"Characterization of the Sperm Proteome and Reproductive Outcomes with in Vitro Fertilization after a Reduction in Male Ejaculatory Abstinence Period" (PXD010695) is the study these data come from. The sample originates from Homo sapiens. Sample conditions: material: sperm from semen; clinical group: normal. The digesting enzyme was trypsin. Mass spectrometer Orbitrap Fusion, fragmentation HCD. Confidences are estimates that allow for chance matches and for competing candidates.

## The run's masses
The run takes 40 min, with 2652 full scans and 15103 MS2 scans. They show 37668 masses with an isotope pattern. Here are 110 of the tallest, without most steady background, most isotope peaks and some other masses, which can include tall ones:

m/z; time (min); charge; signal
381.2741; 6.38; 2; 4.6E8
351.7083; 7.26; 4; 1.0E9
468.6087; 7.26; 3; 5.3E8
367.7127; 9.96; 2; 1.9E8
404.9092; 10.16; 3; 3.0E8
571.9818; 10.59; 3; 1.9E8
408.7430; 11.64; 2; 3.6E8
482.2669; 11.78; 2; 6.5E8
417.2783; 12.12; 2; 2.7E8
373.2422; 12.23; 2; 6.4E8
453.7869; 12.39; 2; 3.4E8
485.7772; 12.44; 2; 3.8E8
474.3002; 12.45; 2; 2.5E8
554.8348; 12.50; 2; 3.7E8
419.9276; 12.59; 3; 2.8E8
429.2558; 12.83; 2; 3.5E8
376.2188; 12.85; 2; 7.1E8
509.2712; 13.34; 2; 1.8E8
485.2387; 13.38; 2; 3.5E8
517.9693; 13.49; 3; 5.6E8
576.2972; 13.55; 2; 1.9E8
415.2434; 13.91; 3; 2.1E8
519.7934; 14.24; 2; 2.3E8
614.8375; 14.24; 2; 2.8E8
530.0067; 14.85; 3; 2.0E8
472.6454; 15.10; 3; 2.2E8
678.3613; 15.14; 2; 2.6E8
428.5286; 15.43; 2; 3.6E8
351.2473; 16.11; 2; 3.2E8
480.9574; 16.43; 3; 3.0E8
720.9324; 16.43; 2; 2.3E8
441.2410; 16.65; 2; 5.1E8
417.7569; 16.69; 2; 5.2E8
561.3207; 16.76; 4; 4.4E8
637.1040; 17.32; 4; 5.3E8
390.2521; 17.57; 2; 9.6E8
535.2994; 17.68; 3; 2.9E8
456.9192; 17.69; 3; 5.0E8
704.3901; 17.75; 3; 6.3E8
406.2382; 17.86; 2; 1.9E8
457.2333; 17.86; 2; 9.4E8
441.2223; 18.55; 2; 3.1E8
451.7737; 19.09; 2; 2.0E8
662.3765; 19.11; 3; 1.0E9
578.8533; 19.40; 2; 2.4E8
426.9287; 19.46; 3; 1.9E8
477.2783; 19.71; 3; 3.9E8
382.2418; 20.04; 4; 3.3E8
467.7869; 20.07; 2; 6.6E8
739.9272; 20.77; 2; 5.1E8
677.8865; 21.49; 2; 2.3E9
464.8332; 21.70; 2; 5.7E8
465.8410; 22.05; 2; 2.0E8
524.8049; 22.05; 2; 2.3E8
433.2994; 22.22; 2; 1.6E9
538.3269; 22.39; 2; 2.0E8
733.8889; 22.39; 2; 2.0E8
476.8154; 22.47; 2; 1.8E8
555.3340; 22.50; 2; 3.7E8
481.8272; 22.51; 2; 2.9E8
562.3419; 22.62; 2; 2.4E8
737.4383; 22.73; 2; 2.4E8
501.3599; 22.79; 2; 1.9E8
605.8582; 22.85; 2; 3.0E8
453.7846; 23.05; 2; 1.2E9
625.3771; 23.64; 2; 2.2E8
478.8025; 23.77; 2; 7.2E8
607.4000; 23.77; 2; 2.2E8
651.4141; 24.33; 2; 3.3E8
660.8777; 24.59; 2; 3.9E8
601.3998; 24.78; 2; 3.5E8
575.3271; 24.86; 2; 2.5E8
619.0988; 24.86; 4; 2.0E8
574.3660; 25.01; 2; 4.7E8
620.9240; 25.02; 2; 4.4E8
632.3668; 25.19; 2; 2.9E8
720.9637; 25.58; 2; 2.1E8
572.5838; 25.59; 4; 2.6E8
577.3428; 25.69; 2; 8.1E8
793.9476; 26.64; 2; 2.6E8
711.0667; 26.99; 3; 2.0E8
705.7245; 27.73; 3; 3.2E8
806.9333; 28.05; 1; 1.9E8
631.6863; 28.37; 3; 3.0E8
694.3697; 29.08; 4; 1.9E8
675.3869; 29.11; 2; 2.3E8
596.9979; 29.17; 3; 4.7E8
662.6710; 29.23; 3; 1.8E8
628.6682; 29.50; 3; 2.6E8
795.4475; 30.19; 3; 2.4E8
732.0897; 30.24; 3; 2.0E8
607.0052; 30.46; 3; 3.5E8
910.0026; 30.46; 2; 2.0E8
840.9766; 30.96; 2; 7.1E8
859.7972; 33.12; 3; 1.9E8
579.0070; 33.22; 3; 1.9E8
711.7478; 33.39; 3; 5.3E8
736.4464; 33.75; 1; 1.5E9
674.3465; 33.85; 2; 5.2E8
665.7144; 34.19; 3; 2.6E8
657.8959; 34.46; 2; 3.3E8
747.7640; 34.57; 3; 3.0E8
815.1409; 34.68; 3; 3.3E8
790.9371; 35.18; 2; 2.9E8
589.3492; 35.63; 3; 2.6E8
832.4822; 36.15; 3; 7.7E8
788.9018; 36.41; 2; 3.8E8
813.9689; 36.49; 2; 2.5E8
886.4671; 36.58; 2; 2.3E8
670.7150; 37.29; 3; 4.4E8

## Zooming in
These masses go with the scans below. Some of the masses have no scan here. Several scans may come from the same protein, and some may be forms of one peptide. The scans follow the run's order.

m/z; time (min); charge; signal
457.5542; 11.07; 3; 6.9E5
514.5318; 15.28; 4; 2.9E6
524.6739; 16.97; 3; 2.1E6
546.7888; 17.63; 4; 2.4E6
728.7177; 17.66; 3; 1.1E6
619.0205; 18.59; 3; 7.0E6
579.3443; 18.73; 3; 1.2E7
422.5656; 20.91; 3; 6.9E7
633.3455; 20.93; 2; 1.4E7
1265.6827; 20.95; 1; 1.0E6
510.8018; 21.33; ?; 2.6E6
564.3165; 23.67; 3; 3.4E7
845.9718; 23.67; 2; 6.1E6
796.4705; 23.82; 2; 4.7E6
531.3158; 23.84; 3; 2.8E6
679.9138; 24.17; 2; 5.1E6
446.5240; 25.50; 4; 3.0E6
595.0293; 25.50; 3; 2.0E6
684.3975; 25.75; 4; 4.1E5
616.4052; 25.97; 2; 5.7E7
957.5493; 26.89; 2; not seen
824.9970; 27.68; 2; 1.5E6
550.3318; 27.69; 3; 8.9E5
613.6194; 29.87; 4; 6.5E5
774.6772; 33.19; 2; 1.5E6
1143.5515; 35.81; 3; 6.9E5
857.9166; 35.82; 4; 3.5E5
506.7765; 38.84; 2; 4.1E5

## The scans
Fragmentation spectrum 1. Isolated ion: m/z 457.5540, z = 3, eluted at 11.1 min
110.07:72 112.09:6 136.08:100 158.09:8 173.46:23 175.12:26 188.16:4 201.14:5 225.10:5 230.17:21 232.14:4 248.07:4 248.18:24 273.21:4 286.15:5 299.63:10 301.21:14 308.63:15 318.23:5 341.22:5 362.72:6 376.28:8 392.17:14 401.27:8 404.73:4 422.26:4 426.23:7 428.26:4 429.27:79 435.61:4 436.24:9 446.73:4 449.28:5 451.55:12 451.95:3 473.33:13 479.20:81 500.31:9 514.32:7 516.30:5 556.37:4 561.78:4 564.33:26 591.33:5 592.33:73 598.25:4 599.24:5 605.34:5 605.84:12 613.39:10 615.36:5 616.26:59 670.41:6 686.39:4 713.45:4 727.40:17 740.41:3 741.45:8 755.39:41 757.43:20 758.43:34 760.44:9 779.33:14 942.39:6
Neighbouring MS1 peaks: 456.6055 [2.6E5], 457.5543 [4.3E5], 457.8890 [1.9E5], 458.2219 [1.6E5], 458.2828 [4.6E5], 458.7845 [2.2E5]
Fragment annotation: 110.07: imm H, 112.09: imm R-NH3, 136.08: imm Y, 158.09: y1-NH3, 175.12: y1, 225.10: int(HS), 230.17: intact tag, 232.14: y2, 248.07: int(SC(+57.02)), 273.21: a1, 299.63: y5-H2O^2, 301.21: b1, 308.63: y5^2, 392.17: y3, 401.27: a2, 429.27: b2, 446.73: b5^2, 451.55: precursor-H2O^3, 479.20: y4, 564.33: a3, 592.33: b3, 598.25: y5-H2O, 599.24: y5-NH3, 616.26: y5, 727.40: a4, 755.39: b4, 779.33: y6, 942.39: y7
Call: (+229.16)-AQYYHSC(+57.02)GR [almost certain]
Source protein: Sperm microtubule associated protein 2-like (SPMAP2L, P0DJG4)

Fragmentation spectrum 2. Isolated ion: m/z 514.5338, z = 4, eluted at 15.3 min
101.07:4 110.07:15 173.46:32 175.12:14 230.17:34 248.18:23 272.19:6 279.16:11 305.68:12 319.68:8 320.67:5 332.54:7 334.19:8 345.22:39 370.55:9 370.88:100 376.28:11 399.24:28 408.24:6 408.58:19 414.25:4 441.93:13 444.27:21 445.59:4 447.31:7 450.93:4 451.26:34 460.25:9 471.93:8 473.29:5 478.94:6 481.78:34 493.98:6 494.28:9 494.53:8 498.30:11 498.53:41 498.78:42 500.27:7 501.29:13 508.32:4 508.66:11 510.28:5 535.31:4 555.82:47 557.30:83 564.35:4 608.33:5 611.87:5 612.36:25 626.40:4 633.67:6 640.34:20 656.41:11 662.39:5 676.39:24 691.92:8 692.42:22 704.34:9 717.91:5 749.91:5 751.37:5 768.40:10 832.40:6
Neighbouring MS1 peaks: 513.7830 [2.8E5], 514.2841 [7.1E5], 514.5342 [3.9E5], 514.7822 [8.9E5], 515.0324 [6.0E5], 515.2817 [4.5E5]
Fragment annotation: 101.07: imm Q, 110.07: imm H, 175.12: y1, 230.17: intact tag, 279.16: y5^2, 319.68: b4^2, 332.54: b5^3, 345.22: y3, 370.88: b6^3, 408.58: b7^3, 444.27: b2, 451.26: b8^3, 460.25: y4, 473.29: a3, 498.30: b5^2, 498.53: precursor-CH4SO^4, 498.78: precursor-CH4SO^4 M+1, 500.27: b9^3, 501.29: b3, 510.28: precursor-NH3^4, 555.82: b6^2, 557.30: y5, 612.36: b7^2, 640.34: y6-CH4SO, 676.39: b8^2, 704.34: y6, 749.91: b9^2, 768.40: y7-CH4SO, 832.40: y7
Call: (+229.16)-VDGHK(+229.16)DIQM(+15.99)PDGIR [almost certain]
Source protein: Cytoplasmic dynein 1 heavy chain 1 (DYNC1H1, Q14204)

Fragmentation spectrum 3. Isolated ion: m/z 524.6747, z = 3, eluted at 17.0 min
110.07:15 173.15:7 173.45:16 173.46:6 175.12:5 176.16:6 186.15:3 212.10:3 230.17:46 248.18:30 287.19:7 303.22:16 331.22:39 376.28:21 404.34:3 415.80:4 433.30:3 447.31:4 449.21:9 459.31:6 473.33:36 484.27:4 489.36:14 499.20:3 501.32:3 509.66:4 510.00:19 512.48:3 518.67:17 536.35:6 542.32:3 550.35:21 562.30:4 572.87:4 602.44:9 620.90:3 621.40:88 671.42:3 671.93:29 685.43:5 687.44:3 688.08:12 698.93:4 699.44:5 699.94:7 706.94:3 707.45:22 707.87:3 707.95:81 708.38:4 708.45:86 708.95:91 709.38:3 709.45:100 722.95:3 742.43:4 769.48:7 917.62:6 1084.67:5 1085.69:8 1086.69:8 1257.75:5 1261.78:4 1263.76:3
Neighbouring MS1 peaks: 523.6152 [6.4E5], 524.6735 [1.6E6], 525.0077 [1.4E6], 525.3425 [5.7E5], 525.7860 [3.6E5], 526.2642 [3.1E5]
Fragment annotation: 230.17: intact tag, 303.22: a1, 331.22: b1, 376.28: y1, 415.80: y3^2, 459.31: y4^2, 473.33: y2, 518.67: precursor-H2O^3, 542.32: b3, 550.35: b6^2, 572.87: y6^2, 621.40: y7^2, 742.43: b5, 769.48: int(PNLSK(+229.16)), 917.62: y4
Call: (+229.16)-TPNLSK(+229.16)PK(+229.16) [almost certain]
Source protein: Sperm microtubule associated protein 2-like (SPMAP2L, P0DJG4)

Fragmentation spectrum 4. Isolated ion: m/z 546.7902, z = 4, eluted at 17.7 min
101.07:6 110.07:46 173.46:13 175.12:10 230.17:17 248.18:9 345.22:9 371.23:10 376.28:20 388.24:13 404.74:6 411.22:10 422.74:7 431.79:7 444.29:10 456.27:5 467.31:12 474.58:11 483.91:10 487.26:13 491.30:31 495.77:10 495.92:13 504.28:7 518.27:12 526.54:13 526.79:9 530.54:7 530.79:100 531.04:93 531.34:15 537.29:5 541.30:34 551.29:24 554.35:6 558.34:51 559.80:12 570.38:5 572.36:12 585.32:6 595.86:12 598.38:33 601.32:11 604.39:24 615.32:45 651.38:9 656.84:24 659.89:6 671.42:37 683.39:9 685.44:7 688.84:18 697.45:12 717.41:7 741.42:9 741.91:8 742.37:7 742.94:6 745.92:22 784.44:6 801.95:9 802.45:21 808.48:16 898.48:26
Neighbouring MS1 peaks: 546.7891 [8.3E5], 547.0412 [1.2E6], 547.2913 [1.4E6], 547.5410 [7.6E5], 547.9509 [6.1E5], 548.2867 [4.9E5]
Fragment annotation: 101.07: imm Q, 110.07: imm H, 175.12: y1, 230.17: intact tag, 345.22: y3, 404.74: y7^2, 422.74: b5^2, 444.29: y4, 487.26: b6^2, 530.79: precursor-CH4SO^4, 531.04: precursor-CH4SO^4 M+1, 541.30: y5-NH3, 551.29: b7^2, 558.34: y5, 585.32: b3-NH3, 615.32: b8^2, 671.42: y6, 688.84: b9^2, 808.48: y7
Call: (+229.16)-RSELEEQQM(+15.99)HLNVGLR [almost certain]
Source protein: Cytoplasmic dynein 1 heavy chain 1 (DYNC1H1, Q14204)
Probable co-eluting peptide: (+229.16)-PEINTNHLDK(+229.16) (3+, m/z 546.98): 376.28: y1, 456.27: b2, 491.30: y2, 604.39: y3, 683.39: b4, 784.44: b5, 898.48: b6

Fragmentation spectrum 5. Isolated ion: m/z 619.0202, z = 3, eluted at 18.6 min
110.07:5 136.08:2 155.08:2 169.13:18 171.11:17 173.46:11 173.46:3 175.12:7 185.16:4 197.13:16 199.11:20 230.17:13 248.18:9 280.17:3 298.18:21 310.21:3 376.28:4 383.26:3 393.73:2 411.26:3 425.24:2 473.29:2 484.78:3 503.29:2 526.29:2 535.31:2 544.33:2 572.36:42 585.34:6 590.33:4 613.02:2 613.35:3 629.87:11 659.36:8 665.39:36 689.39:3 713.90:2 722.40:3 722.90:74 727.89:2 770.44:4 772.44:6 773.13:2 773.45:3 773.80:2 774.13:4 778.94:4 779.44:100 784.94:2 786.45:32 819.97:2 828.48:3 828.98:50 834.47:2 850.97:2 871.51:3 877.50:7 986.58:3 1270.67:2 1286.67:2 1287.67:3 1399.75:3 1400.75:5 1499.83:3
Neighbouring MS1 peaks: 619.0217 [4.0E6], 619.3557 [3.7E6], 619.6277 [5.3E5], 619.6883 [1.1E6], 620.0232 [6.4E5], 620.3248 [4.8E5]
Fragment annotation: 169.13: int(PV-CO), 171.11: a2, 175.12: y1, 197.13: int(PV), 199.11: b2, 230.17: intact tag, 280.17: b3-H2O, 298.18: b3, 310.21: int(PVI), 383.26: a4, 393.73: y7^2, 411.26: b4, 425.24: int(PVID), 473.29: int(DK(+229.16)), 503.29: y4, 526.29: b5, 535.31: b8^2, 544.33: int(ADK(+229.16)), 572.36: y8^2, 585.34: y14^3, 590.33: y5, 613.02: precursor-H2O^3, 613.35: precursor-NH3^3, 629.87: y9^2, 659.36: int(DADK(+229.16)), 665.39: y10^2, 689.39: y6, 713.90: y11-H2O^2, 722.90: y11^2, 770.44: y12-H2O^2, 779.44: y12^2, 786.45: y7, 819.97: y13-H2O^2, 828.98: y13^2, 877.50: y14^2
Call: TPVIDADK(+229.16)PVSSQLR [almost certain]
Source protein: Cytoplasmic dynein 1 heavy chain 1 (DYNC1H1, Q14204)

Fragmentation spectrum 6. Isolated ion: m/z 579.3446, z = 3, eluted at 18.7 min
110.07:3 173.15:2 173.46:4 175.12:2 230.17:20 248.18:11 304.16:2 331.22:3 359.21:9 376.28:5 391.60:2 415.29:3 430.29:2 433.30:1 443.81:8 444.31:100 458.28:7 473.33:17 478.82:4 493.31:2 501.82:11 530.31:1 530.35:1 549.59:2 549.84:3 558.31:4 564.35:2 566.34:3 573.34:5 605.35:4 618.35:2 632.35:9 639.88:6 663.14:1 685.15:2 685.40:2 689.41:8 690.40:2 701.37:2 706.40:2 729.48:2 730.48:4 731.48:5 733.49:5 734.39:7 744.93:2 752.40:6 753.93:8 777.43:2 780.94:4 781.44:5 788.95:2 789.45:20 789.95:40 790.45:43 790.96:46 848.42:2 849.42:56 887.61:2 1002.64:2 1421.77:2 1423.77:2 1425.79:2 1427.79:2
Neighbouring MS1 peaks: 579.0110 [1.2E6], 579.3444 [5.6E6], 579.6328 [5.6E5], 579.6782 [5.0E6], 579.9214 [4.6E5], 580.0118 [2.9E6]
Fragment annotation: 230.17: intact tag, 331.22: a1, 359.21: b1, 376.28: y1, 415.29: int(GK(+229.16)), 430.29: a2, 444.31: y4^2, 458.28: b2, 473.33: y2, 493.31: y5-NH3^2, 501.82: y5^2, 566.34: y6^2, 573.34: precursor-H2O^3, 605.35: b3, 632.35: b7^2, 639.88: y7^2, 689.41: y8^2, 706.40: a4, 734.39: b4, 849.42: b5, 887.61: y4, 1002.64: y5
Call: (+229.16)-EVFEN(+0.98)GK(+229.16)PK(+229.16) [almost certain]
Source protein: Serine/threonine-protein phosphatase 2B catalytic subunit gamma isoform (PPP3CC, P48454)

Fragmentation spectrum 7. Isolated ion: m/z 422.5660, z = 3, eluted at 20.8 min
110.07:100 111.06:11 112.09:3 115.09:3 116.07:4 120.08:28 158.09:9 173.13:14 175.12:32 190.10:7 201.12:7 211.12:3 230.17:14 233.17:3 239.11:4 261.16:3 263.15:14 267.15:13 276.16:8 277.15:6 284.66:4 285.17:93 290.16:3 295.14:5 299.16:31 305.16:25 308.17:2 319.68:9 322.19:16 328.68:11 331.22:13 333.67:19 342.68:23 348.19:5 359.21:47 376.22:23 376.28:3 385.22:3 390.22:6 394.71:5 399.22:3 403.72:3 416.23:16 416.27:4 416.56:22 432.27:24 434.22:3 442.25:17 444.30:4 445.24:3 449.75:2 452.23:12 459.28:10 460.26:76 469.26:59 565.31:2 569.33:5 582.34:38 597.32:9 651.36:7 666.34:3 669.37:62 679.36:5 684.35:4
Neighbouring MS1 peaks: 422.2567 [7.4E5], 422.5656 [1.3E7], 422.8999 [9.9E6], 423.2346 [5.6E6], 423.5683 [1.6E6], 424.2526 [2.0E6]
Fragment annotation: 110.07: imm H, 112.09: imm R-NH3, 120.08: imm F, 158.09: y1-NH3, 173.13: int(SL-CO), 175.12: y1, 201.12: int(SL), 211.12: int(TH-CO), 230.17: intact tag, 233.17: int(LF-CO), 239.11: int(TH), 261.16: int(LF), 267.15: int(FF-CO), 290.16: b3-H2O^2, 295.14: int(FF), 299.16: b3^2, 305.16: y2-NH3, 322.19: y2, 331.22: a1, 333.67: b4-H2O^2, 342.68: b4^2, 348.19: int(SLF), 359.21: b1, 390.22: b5-H2O^2, 394.71: y6-H2O^2, 399.22: b5^2, 403.72: y6^2, 416.56: precursor-H2O^3, 432.27: a2, 442.25: b2-H2O, 445.24: y7-H2O^2, 452.23: y3-NH3, 460.26: b2, 469.26: y3, 565.31: y4-NH3, 569.33: a3, 582.34: y4, 597.32: b3, 651.36: y5-H2O, 666.34: b4-H2O, 669.37: y5, 684.35: b4
Call: (+229.16)-ETHSLFFR [almost certain]
Source protein: Dolichyl-diphosphooligosaccharide--protein glycosyltransferase 48 kDa subunit (DDOST, P39656)

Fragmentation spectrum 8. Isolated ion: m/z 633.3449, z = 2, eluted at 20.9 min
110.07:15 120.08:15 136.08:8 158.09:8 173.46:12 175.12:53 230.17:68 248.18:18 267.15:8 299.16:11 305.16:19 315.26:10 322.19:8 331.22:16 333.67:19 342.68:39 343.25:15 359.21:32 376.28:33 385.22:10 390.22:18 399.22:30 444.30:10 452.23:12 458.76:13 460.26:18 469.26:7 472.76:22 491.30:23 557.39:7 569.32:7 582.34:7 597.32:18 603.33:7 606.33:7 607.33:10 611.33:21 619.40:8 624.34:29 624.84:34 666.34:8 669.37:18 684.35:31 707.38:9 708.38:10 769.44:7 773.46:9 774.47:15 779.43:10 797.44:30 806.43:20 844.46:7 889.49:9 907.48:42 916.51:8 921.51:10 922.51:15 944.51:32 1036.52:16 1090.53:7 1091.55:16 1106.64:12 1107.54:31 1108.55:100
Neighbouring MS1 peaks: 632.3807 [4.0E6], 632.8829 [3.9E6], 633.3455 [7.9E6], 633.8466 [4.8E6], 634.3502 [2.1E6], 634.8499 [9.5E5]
Same neutral mass as scan 7, in a different charge state and at about the same time. Shared peaks include scan 7's b4, b4^2, b5^2, y1, y2, y3, y4 and y5.
Fragment annotation: 110.07: imm H, 120.08: imm F, 158.09: y1-NH3, 175.12: y1, 230.17: intact tag, 305.16: y2-NH3, 322.19: y2, 331.22: a1, 333.67: b4-H2O^2, 342.68: b4^2, 359.21: b1, 390.22: b5-H2O^2, 399.22: b5^2, 452.23: y3-NH3, 460.26: b2, 469.26: y3, 472.76: b6^2, 569.32: a3, 582.34: y4, 597.32: b3, 624.34: precursor-H2O^2, 624.84: precursor-NH3^2, 666.34: b4-H2O, 669.37: y5, 684.35: b4, 769.44: a5, 779.43: b5-H2O, 797.44: b5, 806.43: y6, 907.48: y7, 916.51: a6, 944.51: b6
Call: (+229.16)-ETHSLFFR [almost certain]
Source protein: Dolichyl-diphosphooligosaccharide--protein glycosyltransferase 48 kDa subunit (DDOST, P39656)

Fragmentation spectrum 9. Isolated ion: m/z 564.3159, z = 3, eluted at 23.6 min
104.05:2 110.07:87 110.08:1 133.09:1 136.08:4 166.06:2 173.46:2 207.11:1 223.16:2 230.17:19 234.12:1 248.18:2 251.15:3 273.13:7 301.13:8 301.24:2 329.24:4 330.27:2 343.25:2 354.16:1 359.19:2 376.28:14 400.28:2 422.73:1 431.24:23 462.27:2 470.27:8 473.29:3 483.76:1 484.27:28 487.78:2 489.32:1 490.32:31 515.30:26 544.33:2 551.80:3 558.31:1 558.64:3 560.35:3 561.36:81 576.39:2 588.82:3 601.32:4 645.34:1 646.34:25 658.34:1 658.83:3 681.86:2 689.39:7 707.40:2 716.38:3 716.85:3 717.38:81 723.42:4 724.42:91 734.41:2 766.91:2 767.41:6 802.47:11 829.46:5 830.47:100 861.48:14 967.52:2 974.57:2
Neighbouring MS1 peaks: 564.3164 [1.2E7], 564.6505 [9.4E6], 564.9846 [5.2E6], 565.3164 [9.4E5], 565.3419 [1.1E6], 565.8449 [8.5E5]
Fragment annotation: 104.05: imm M, 110.07: imm H, 136.08: imm Y, 223.16: int(LH-CO), 230.17: intact tag, 251.15: int(LH), 273.13: int(HY-CO), 301.13: int(HY), 301.24: a1, 329.24: b1, 376.28: y1, 400.28: b2, 422.73: y5-NH3^2, 431.24: y5^2, 473.29: y2-NH3, 484.27: b7^2, 487.78: y6^2, 490.32: y2, 515.30: b3, 544.33: y3-NH3, 558.31: precursor-H2O^3, 558.64: precursor-NH3^3, 561.36: y3, 588.82: y8^2, 601.32: b9^2, 646.34: b4, 658.34: b10^2, 681.86: y10^2, 689.39: a5, 707.40: y4-NH3, 717.38: b5, 724.42: y4, 802.47: a6, 830.47: b6, 861.48: y5, 967.52: b7, 974.57: y6
Call: (+229.16)-VADMALHYANK(+229.16) [almost certain]
Source protein: T-complex protein 1 subunit theta (CCT8, P50990)

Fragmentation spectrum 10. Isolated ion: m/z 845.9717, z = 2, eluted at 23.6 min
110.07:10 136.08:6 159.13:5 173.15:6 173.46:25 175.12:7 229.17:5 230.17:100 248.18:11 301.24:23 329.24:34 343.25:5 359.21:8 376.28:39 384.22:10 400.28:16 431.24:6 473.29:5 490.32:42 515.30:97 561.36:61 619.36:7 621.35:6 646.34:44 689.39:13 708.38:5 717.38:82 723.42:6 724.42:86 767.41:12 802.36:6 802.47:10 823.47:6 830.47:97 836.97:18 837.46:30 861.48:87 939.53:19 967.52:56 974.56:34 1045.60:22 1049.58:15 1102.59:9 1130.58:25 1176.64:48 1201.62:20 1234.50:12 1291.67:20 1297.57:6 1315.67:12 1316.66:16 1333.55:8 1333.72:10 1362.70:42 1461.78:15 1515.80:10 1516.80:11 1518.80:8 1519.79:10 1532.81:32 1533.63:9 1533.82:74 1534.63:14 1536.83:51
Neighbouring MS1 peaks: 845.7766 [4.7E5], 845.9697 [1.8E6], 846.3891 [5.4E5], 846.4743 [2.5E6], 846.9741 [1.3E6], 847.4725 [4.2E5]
Same neutral mass as scan 9, in a different charge state and at about the same time. Shared peaks include scan 9's b7, y1, y2, y3, y4, y5, y5^2 and y6.
Fragment annotation: 110.07: imm H, 136.08: imm Y, 230.17: intact tag, 301.24: a1, 329.24: b1, 376.28: y1, 400.28: b2, 431.24: y5^2, 473.29: y2-NH3, 490.32: y2, 515.30: b3, 561.36: y3, 646.34: b4, 689.39: a5, 717.38: b5, 724.42: y4, 802.47: a6, 830.47: b6, 836.97: precursor-H2O^2, 837.46: precursor-NH3^2, 861.48: y5, 939.53: a7, 967.52: b7, 974.56: y6, 1045.60: y7, 1102.59: a8, 1130.58: b8, 1176.64: y8, 1201.62: b9, 1291.67: y9, 1315.67: b10, 1316.66: b10 M+1, 1362.70: y10
Call: (+229.16)-VADMALHYANK(+229.16) [almost certain]
Source protein: T-complex protein 1 subunit theta (CCT8, P50990)

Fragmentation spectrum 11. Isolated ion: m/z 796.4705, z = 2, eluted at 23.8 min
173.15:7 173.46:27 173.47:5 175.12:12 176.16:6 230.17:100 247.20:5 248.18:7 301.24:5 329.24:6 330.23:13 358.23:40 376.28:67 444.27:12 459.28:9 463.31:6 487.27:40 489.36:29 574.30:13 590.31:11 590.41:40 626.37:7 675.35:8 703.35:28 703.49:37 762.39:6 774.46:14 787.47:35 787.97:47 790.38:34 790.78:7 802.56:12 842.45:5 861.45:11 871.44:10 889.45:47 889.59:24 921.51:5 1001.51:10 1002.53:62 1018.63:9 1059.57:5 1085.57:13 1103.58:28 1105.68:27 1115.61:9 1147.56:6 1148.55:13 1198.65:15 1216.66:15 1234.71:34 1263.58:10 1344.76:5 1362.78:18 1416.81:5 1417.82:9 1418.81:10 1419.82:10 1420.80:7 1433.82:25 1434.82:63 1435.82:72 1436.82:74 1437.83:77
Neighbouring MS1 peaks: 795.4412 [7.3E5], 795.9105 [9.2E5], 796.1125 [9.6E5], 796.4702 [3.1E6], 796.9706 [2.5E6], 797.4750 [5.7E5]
Fragment annotation: 230.17: intact tag, 330.23: a1, 358.23: b1, 376.28: y1, 459.28: a2, 487.27: b2, 489.36: y2, 574.30: b3, 590.41: y3, 675.35: a4, 703.35: b4, 703.49: y4, 762.39: a5, 787.47: precursor-H2O^2, 787.97: precursor-H2O^2 M+1, 790.38: b5, 802.56: y5, 861.45: a6, 871.44: b6-H2O, 889.45: b6, 889.59: y6, 1002.53: b7, 1018.63: y7, 1085.57: b8-H2O, 1103.58: b8, 1105.68: y8, 1198.65: b9-H2O, 1216.66: b9, 1234.71: y9
Call: (+229.16)-QESESVLTLK(+229.16) [almost certain]
Source protein: Serine/threonine-protein phosphatase 2B catalytic subunit gamma isoform (PPP3CC, P48454)

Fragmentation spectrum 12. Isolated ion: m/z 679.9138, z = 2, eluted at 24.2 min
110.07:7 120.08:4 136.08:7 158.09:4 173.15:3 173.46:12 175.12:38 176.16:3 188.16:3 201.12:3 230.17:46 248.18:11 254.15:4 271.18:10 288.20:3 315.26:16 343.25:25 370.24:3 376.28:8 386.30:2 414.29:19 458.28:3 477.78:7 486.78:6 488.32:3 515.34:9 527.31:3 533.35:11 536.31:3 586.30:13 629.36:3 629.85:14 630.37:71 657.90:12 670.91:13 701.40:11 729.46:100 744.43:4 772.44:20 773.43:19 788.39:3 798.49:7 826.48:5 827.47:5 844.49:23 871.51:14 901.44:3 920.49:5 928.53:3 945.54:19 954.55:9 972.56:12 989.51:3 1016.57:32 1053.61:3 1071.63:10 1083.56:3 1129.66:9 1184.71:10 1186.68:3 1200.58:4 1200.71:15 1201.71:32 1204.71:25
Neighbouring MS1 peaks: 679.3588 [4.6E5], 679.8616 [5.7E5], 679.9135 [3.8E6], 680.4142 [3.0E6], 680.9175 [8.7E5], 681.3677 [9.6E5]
Fragment annotation: 158.09: y1-NH3, 175.12: y1, 201.12: int(VT), 230.17: intact tag, 271.18: y2-NH3, 288.20: y2, 315.26: a1, 343.25: b1, 370.24: y3-NH3, 386.30: a2, 414.29: b2, 488.32: y4, 515.34: b3, 630.37: b4, 670.91: precursor-H2O^2, 701.40: b5, 729.46: y7, 772.44: b6, 826.48: y8-H2O, 844.49: y8, 871.51: b7, 945.54: y9, 954.55: b8-H2O, 972.56: b8, 1016.57: y10, 1053.61: b9-H2O, 1071.63: b9, 1184.71: b10
Call: (+229.16)-LATN(+0.98)AAVTVLR [almost certain]
Source protein: T-complex protein 1 subunit theta (CCT8, P50990)

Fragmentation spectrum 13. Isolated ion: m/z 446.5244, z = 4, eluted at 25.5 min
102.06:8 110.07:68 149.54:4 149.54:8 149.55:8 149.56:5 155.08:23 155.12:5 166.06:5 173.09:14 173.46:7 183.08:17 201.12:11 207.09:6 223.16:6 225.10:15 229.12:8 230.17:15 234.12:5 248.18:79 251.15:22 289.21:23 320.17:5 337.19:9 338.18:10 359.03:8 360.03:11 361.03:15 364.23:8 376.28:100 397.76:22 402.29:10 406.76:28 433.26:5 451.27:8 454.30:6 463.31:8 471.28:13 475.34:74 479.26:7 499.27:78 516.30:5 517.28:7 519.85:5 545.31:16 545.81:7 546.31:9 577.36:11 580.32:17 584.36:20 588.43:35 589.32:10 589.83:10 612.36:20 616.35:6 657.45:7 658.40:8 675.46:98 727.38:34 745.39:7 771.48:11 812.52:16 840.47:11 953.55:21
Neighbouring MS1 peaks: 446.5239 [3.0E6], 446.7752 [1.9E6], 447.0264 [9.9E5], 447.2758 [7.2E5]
Fragment annotation: 102.06: imm E, 110.07: imm H, 201.12: int(SI), 207.09: int(HS-H2O), 223.16: int(LH-CO), 225.10: int(HS), 229.12: int(ID), 230.17: intact tag, 251.15: int(LH), 320.17: int(LHS-H2O), 338.18: int(LHS), 364.23: int(ILH), 376.28: y1, 397.76: y5-H2O^2, 406.76: y5^2, 451.27: int(ILHS), 454.30: y6-H2O^2, 463.31: y6^2, 475.34: y2, 479.26: int(DILH), 499.27: b3-H2O, 517.28: b3, 519.85: y7^2, 545.81: b8-H2O^2, 546.31: b8-H2O^2 M+1, 577.36: y8^2, 588.43: y3, 589.32: b9-H2O^2, 589.83: b9-H2O^2 M+1, 612.36: b4-H2O, 657.45: y4-H2O, 675.46: y4, 727.38: b5-H2O, 745.39: b5, 812.52: y5, 840.47: b6-H2O, 953.55: b7-H2O
Call: (+229.16)-EASIDILHSIVK(+229.16) [almost certain]
Source protein: 26S proteasome non-ATPase regulatory subunit 11 (PSMD11, O00231)

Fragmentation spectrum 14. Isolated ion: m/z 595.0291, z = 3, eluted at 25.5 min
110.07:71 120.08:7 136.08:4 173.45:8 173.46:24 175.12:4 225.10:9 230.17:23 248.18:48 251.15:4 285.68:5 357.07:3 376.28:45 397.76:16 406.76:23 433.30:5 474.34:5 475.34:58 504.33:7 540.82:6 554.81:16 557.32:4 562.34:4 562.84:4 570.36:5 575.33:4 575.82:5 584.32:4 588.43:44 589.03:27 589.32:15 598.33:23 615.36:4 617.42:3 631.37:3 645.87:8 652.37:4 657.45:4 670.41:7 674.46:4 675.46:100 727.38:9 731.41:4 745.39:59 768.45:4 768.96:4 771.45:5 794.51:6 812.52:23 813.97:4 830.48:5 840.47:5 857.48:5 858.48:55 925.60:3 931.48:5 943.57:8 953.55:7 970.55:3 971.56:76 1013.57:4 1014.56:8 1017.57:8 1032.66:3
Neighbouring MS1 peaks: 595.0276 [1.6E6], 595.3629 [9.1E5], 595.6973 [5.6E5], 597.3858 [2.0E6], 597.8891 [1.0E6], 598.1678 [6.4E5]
Same neutral mass as scan 13, at another charge and at about the same time. Recurring here: that scan's b5, y1, y2, y3, y4, y5 and y5^2.
Fragment annotation: 110.07: imm H, 225.10: int(HS), 230.17: intact tag, 251.15: int(LH), 376.28: y1, 397.76: y5-H2O^2, 406.76: y5^2, 475.34: y2, 554.81: b8^2, 588.43: y3, 589.03: precursor-H2O^3, 589.32: b9-H2O^2, 598.33: b9^2, 645.87: b10-H2O^2, 657.45: y4-H2O, 675.46: y4, 727.38: b5-H2O, 745.39: b5, 794.51: y5-H2O, 812.52: y5, 830.48: a6, 840.47: b6-H2O, 858.48: b6, 925.60: y6, 943.57: a7, 953.55: b7-H2O, 971.56: b7
Call: (+229.16)-EASIDILHSIVK(+229.16) [almost certain]
Source protein: 26S proteasome non-ATPase regulatory subunit 11 (PSMD11, O00231)

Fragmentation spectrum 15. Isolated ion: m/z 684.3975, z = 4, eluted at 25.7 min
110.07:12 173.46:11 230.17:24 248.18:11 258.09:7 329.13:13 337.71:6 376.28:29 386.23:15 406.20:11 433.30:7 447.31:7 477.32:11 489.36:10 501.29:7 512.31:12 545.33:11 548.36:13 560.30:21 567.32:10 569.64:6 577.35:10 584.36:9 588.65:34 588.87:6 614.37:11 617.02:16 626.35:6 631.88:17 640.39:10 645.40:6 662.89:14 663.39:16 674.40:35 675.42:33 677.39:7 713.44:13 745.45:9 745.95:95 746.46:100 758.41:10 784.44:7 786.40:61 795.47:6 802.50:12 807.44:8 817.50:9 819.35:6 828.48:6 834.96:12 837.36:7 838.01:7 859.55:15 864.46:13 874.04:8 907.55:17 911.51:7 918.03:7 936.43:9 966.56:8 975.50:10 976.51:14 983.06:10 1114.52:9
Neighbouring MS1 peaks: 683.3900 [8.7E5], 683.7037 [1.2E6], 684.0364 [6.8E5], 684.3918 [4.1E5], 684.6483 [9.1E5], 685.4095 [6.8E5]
Fragment annotation: 110.07: imm H, 230.17: intact tag, 337.71: y5^2, 376.28: y1, 386.23: y6^2, 433.30: y2, 512.31: b9^3, 545.33: b10^3, 577.35: y4, 662.89: b7^2, 663.39: b7^2 M+1, 674.40: y5, 817.50: b10^2, 828.48: y7, 874.04: b11^2
Call: (+229.16)-TWLAEHK(+229.16)PLVLC(+57.02)GPPGSGK(+229.16) [almost certain]
Source protein: Cytoplasmic dynein 1 heavy chain 1 (DYNC1H1, Q14204)

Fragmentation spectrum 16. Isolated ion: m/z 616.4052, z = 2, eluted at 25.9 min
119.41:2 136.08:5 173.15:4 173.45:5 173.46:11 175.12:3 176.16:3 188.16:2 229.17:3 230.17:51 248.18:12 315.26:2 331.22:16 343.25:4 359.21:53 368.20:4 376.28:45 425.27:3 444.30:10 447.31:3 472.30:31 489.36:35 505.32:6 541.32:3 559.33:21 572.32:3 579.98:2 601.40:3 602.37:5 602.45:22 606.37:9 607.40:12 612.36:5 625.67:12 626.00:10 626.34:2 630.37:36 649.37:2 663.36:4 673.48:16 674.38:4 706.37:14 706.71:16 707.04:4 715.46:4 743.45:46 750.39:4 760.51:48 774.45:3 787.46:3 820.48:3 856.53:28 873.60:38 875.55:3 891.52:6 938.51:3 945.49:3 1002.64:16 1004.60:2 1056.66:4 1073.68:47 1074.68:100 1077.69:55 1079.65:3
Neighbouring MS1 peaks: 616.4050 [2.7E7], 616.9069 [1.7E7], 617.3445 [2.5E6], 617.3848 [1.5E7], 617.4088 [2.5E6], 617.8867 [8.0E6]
Fragment annotation: 230.17: intact tag, 331.22: a1, 359.21: b1, 376.28: y1, 444.30: a2, 472.30: b2, 489.36: y2, 541.32: b3-H2O, 559.33: b3, 602.37: a4, 602.45: y3, 607.40: precursor-H2O^2, 612.36: b4-H2O, 630.37: b4, 673.48: y4, 715.46: a5, 743.45: b5, 760.51: y5, 856.53: b6, 873.60: y6
Call: (+229.16)-EISAILK(+229.16) [about even]; or (+229.16)-ELSAILK(+229.16) [about even]
The I/L forms fit the peaks equally well.
Source protein: Carboxymethylenebutenolidase homolog (CMBL, Q96DG6) (or a close relative)
Probable co-eluting peptide: (+229.16)-LAMELAK(+229.16) (2+, m/z 617.39): 447.31: y2, 674.38: b4, 787.46: b5, 820.48: y5, 891.52: y6

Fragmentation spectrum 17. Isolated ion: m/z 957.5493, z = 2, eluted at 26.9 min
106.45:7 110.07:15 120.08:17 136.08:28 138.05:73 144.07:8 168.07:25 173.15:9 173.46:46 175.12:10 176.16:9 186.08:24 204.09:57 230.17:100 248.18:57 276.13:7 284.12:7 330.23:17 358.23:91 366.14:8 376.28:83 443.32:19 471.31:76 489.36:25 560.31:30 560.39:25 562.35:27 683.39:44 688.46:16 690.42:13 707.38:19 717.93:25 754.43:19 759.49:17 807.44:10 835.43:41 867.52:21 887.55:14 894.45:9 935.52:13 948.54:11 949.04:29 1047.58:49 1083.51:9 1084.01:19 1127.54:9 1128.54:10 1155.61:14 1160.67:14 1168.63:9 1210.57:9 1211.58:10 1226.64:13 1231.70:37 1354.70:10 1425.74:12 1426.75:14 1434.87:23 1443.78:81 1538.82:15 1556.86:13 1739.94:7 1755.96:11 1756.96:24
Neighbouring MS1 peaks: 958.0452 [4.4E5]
Fragment annotation: 230.17: intact tag, 284.12: int(PDA), 330.23: a1, 358.23: b1, 376.28: y1, 443.32: a2, 471.31: b2, 489.36: y2, 560.39: y3, 683.39: b4, 688.46: y4, 754.43: b5, 759.49: y5, 867.52: b6, 887.55: y6, 948.54: precursor-H2O^2, 949.04: precursor-NH3^2, 1047.58: y7, 1155.61: b8, 1160.67: y8, 1226.64: b9, 1231.70: y9, 1354.70: b10, 1425.74: b11, 1426.75: y11-NH3, 1443.78: y11, 1538.82: b12, 1556.86: y12
Call: (+229.16)-QLPDAIC(+57.02)QAQALK(+229.16) [almost certain]
Source protein: Leucine-rich repeat and IQ domain-containing protein 4 (LRRIQ4, A6NIV6)

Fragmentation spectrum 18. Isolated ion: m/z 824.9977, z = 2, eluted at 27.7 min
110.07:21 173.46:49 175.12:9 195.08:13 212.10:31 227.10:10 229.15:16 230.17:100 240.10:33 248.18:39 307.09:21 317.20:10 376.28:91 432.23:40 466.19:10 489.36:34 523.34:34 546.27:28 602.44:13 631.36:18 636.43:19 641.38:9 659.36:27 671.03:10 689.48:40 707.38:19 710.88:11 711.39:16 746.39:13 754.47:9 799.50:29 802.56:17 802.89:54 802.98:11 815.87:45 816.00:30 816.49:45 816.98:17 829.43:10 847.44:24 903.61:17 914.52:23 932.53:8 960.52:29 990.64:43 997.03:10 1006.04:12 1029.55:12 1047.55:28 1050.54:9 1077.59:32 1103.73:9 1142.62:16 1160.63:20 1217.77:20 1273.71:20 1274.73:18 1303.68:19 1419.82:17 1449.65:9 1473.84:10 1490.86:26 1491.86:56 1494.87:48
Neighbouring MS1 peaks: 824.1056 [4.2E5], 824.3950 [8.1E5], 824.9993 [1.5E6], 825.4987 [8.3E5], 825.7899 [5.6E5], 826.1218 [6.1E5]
Fragment annotation: 230.17: intact tag, 317.20: b1, 376.28: y1, 432.23: b2, 489.36: y2, 546.27: b3, 602.44: y3, 631.36: a4, 659.36: b4, 689.48: y4, 746.39: b5, 802.56: y5, 816.00: precursor-H2O^2, 816.49: precursor-H2O^2 M+1, 829.43: b6-H2O, 847.44: b6, 903.61: y6, 932.53: a7, 960.52: b7, 990.64: y7, 1029.55: b8-H2O, 1047.55: b8, 1103.73: y8, 1142.62: b9-H2O, 1160.63: b9, 1217.77: y9, 1273.71: b10
Call: (+229.16)-SDNISTISILK(+229.16) [almost certain]
Source protein: BBSome complex member BBS7 (BBS7, Q8IWZ6)

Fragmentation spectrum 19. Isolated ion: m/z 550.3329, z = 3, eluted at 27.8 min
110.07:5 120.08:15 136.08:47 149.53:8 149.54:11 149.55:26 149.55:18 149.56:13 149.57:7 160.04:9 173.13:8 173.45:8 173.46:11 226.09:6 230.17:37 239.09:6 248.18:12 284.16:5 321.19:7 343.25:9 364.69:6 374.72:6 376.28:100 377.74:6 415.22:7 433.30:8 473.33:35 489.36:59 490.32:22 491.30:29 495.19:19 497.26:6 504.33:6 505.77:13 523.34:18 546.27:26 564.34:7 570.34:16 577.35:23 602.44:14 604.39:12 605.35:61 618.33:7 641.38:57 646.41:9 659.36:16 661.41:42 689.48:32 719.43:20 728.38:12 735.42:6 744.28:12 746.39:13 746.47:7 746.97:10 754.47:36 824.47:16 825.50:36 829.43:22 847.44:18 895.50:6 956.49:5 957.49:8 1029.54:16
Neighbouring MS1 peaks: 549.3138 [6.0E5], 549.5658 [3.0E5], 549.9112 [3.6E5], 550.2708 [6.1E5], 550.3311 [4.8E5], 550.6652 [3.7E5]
Same neutral mass as scan 18, at another charge and at about the same time. The peaks in common include that scan's b3, b4, b5, b6, y1, y2, y3 and y4.
Fragment annotation: 230.17: intact tag, 376.28: y1, 489.36: y2, 546.27: b3, 602.44: y3, 659.36: b4, 689.48: y4, 728.38: b5-H2O, 746.39: b5, 829.43: b6-H2O, 847.44: b6, 1029.54: b8-H2O
Call: (+229.16)-SDNISTISILK(+229.16) [almost certain]
Source protein: BBSome complex member BBS7 (BBS7, Q8IWZ6)

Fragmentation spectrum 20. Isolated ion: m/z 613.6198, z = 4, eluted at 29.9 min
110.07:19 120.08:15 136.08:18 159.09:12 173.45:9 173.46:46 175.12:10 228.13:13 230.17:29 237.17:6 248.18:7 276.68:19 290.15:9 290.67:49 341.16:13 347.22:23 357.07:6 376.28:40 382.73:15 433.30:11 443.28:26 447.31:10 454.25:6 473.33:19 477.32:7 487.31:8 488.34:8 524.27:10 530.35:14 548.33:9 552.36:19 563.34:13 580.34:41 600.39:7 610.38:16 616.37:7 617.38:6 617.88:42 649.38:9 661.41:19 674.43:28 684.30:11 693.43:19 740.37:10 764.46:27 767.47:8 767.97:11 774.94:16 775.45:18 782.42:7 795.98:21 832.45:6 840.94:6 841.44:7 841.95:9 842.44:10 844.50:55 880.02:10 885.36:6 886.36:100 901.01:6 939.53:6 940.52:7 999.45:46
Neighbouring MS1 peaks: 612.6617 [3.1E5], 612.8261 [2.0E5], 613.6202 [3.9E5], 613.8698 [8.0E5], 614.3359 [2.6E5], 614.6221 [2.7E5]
Fragment annotation: 110.07: imm H, 159.09: imm W, 230.17: intact tag, 290.67: b3^2, 341.16: int(PGW), 347.22: b4^2, 376.28: y1, 382.73: b5^2, 443.28: b2, 454.25: int(PGWL), 487.31: int(EK(+229.16)), 488.34: y4^2, 552.36: y5^2, 563.34: y10^3, 580.34: b3, 600.39: int(LEK(+229.16)), 617.88: y6^2, 674.43: y7^2, 693.43: b4, 764.46: b5, 767.47: y8^2, 767.97: y8^2 M+1, 795.98: y9^2, 844.50: y10^2, 880.02: y11^2
Call: (+229.16)-NVHLAPGWLMQLEK(+229.16)K(+229.16) [almost certain]
Source protein: Cytoplasmic dynein 1 heavy chain 1 (DYNC1H1, Q14204)

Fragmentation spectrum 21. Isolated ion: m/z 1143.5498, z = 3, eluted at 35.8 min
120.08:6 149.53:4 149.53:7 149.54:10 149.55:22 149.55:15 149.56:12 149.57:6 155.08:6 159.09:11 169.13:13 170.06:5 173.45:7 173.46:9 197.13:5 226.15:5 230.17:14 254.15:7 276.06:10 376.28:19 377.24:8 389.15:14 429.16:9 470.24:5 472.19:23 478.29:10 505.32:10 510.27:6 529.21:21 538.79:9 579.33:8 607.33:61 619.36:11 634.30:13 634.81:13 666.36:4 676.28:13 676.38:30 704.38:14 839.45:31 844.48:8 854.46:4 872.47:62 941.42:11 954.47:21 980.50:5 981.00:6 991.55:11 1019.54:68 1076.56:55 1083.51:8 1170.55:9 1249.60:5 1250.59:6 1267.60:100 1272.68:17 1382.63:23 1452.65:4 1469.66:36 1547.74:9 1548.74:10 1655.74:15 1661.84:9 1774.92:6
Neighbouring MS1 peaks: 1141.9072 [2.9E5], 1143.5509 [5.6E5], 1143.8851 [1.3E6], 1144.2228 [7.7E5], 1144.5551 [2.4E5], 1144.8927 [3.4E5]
Fragment annotation: 120.08: imm F, 155.08: int(GP), 159.09: imm W, 169.13: int(PV-CO), 197.13: int(PV), 230.17: intact tag, 254.15: int(GPV), 276.06: int(C(+57.02)D), 376.28: y1, 377.24: b1, 389.15: int(C(+57.02)DL), 429.16: int(DPSE), 470.24: int(PPAFG), 472.19: int(PVC(+57.02)D), 478.29: b2, 505.32: y2, 579.33: a3, 607.33: b3, 619.36: y3, 634.30: y9^2, 634.81: y9^2 M+1, 676.38: y4, 704.38: b4, 839.45: y5, 844.48: a6, 854.46: b6-H2O, 872.47: b6, 954.47: y6, 991.55: a7, 1019.54: b7, 1076.56: b8, 1083.51: y7, 1170.55: y8, 1249.60: y9-H2O, 1267.60: y9, 1272.68: b10, 1382.63: y10, 1452.65: y11-NH3, 1469.66: y11, 1547.74: b12, 1548.74: b12 M+1, 1655.74: y12
Call: (+229.16)-FTEPPAFGPVC(+57.02)DLLWSDPSEDYGNEK(+229.16) [almost certain]
Source protein: Serine/threonine-protein phosphatase 2B catalytic subunit gamma isoform (PPP3CC, P48454)

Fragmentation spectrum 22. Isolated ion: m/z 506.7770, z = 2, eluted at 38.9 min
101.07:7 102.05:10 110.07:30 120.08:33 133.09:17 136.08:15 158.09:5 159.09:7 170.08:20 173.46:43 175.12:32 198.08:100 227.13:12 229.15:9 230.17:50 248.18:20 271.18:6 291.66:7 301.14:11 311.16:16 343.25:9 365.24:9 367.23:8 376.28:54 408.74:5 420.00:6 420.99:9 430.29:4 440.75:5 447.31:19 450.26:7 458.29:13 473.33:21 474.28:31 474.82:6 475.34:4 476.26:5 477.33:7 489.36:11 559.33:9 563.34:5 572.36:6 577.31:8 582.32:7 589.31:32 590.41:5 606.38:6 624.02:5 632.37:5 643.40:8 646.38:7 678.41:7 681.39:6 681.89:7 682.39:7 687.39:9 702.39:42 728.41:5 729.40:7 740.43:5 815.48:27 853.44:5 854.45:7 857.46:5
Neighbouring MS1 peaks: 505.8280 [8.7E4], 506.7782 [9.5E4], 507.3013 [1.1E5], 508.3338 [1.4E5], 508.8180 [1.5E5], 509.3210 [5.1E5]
Fragment annotation: nothing assigned
Call: not identified

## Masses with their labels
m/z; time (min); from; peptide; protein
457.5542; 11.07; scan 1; (+229.16)-AQYYHSC(+57.02)GR; SPMAP2L
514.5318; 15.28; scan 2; (+229.16)-VDGHK(+229.16)DIQM(+15.99)PDGIR; DYNC1H1
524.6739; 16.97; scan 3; (+229.16)-TPNLSK(+229.16)PK(+229.16); SPMAP2L
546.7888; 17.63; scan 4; (+229.16)-RSELEEQQM(+15.99)HLNVGLR; DYNC1H1
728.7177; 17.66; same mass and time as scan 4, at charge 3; (+229.16)-RSELEEQQM(+15.99)HLNVGLR; DYNC1H1
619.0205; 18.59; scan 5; TPVIDADK(+229.16)PVSSQLR; DYNC1H1
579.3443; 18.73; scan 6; (+229.16)-EVFEN(+0.98)GK(+229.16)PK(+229.16); PPP3CC
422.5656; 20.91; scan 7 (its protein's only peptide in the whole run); (+229.16)-ETHSLFFR; DDOST (rests on one peptide)
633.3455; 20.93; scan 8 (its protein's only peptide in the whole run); (+229.16)-ETHSLFFR; DDOST (rests on one peptide)
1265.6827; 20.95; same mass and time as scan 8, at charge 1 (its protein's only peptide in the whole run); (+229.16)-ETHSLFFR; DDOST (rests on one peptide)
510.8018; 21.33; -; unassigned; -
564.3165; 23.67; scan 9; (+229.16)-VADMALHYANK(+229.16); CCT8
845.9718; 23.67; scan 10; (+229.16)-VADMALHYANK(+229.16); CCT8
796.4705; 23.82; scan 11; (+229.16)-QESESVLTLK(+229.16); PPP3CC
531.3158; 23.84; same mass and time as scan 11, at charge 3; (+229.16)-QESESVLTLK(+229.16); PPP3CC
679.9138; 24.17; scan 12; (+229.16)-LATN(+0.98)AAVTVLR; CCT8
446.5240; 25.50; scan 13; (+229.16)-EASIDILHSIVK(+229.16); PSMD11
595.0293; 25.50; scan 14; (+229.16)-EASIDILHSIVK(+229.16); PSMD11
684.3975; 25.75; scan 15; (+229.16)-TWLAEHK(+229.16)PLVLC(+57.02)GPPGSGK(+229.16); DYNC1H1
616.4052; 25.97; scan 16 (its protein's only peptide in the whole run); (+229.16)-EISAILK(+229.16) (I or L uncertain); CMBL (or a close relative) (rests on one peptide)
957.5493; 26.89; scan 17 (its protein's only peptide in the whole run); (+229.16)-QLPDAIC(+57.02)QAQALK(+229.16); LRRIQ4 (rests on one peptide)
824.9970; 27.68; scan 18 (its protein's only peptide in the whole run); (+229.16)-SDNISTISILK(+229.16); BBS7 (rests on one peptide)
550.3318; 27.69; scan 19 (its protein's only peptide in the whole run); (+229.16)-SDNISTISILK(+229.16); BBS7 (rests on one peptide)
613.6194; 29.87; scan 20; (+229.16)-NVHLAPGWLMQLEK(+229.16)K(+229.16); DYNC1H1
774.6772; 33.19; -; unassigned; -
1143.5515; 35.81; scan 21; (+229.16)-FTEPPAFGPVC(+57.02)DLLWSDPSEDYGNEK(+229.16); PPP3CC
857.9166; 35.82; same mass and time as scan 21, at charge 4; (+229.16)-FTEPPAFGPVC(+57.02)DLLWSDPSEDYGNEK(+229.16); PPP3CC
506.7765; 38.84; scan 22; unassigned; -

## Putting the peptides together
- Scans 1 and 3: 2 peptides of Sperm microtubule associated protein 2-like (SPMAP2L, P0DJG4). These scans cover residues 183-190 and 242-250 of its 465 residues.
- Scans 2, 4, 5, 15 and 20: 5 peptides of Cytoplasmic dynein 1 heavy chain 1 (DYNC1H1, Q14204). These scans cover residues 122-136, 2583-2601, 3191-3206, 4098-4112 and 4288-4301 of its 4646 residues.
- Scans 6, 11 and 21: 3 peptides of Serine/threonine-protein phosphatase 2B catalytic subunit gamma isoform (PPP3CC, P48454). These scans cover residues 30-38, 214-239 and 409-418 of its 512 residues.
- Scans 9, 10 and 12: 2 peptides of T-complex protein 1 subunit theta (CCT8, P50990). These scans cover residues 297-307 and 510-520 of its 548 residues.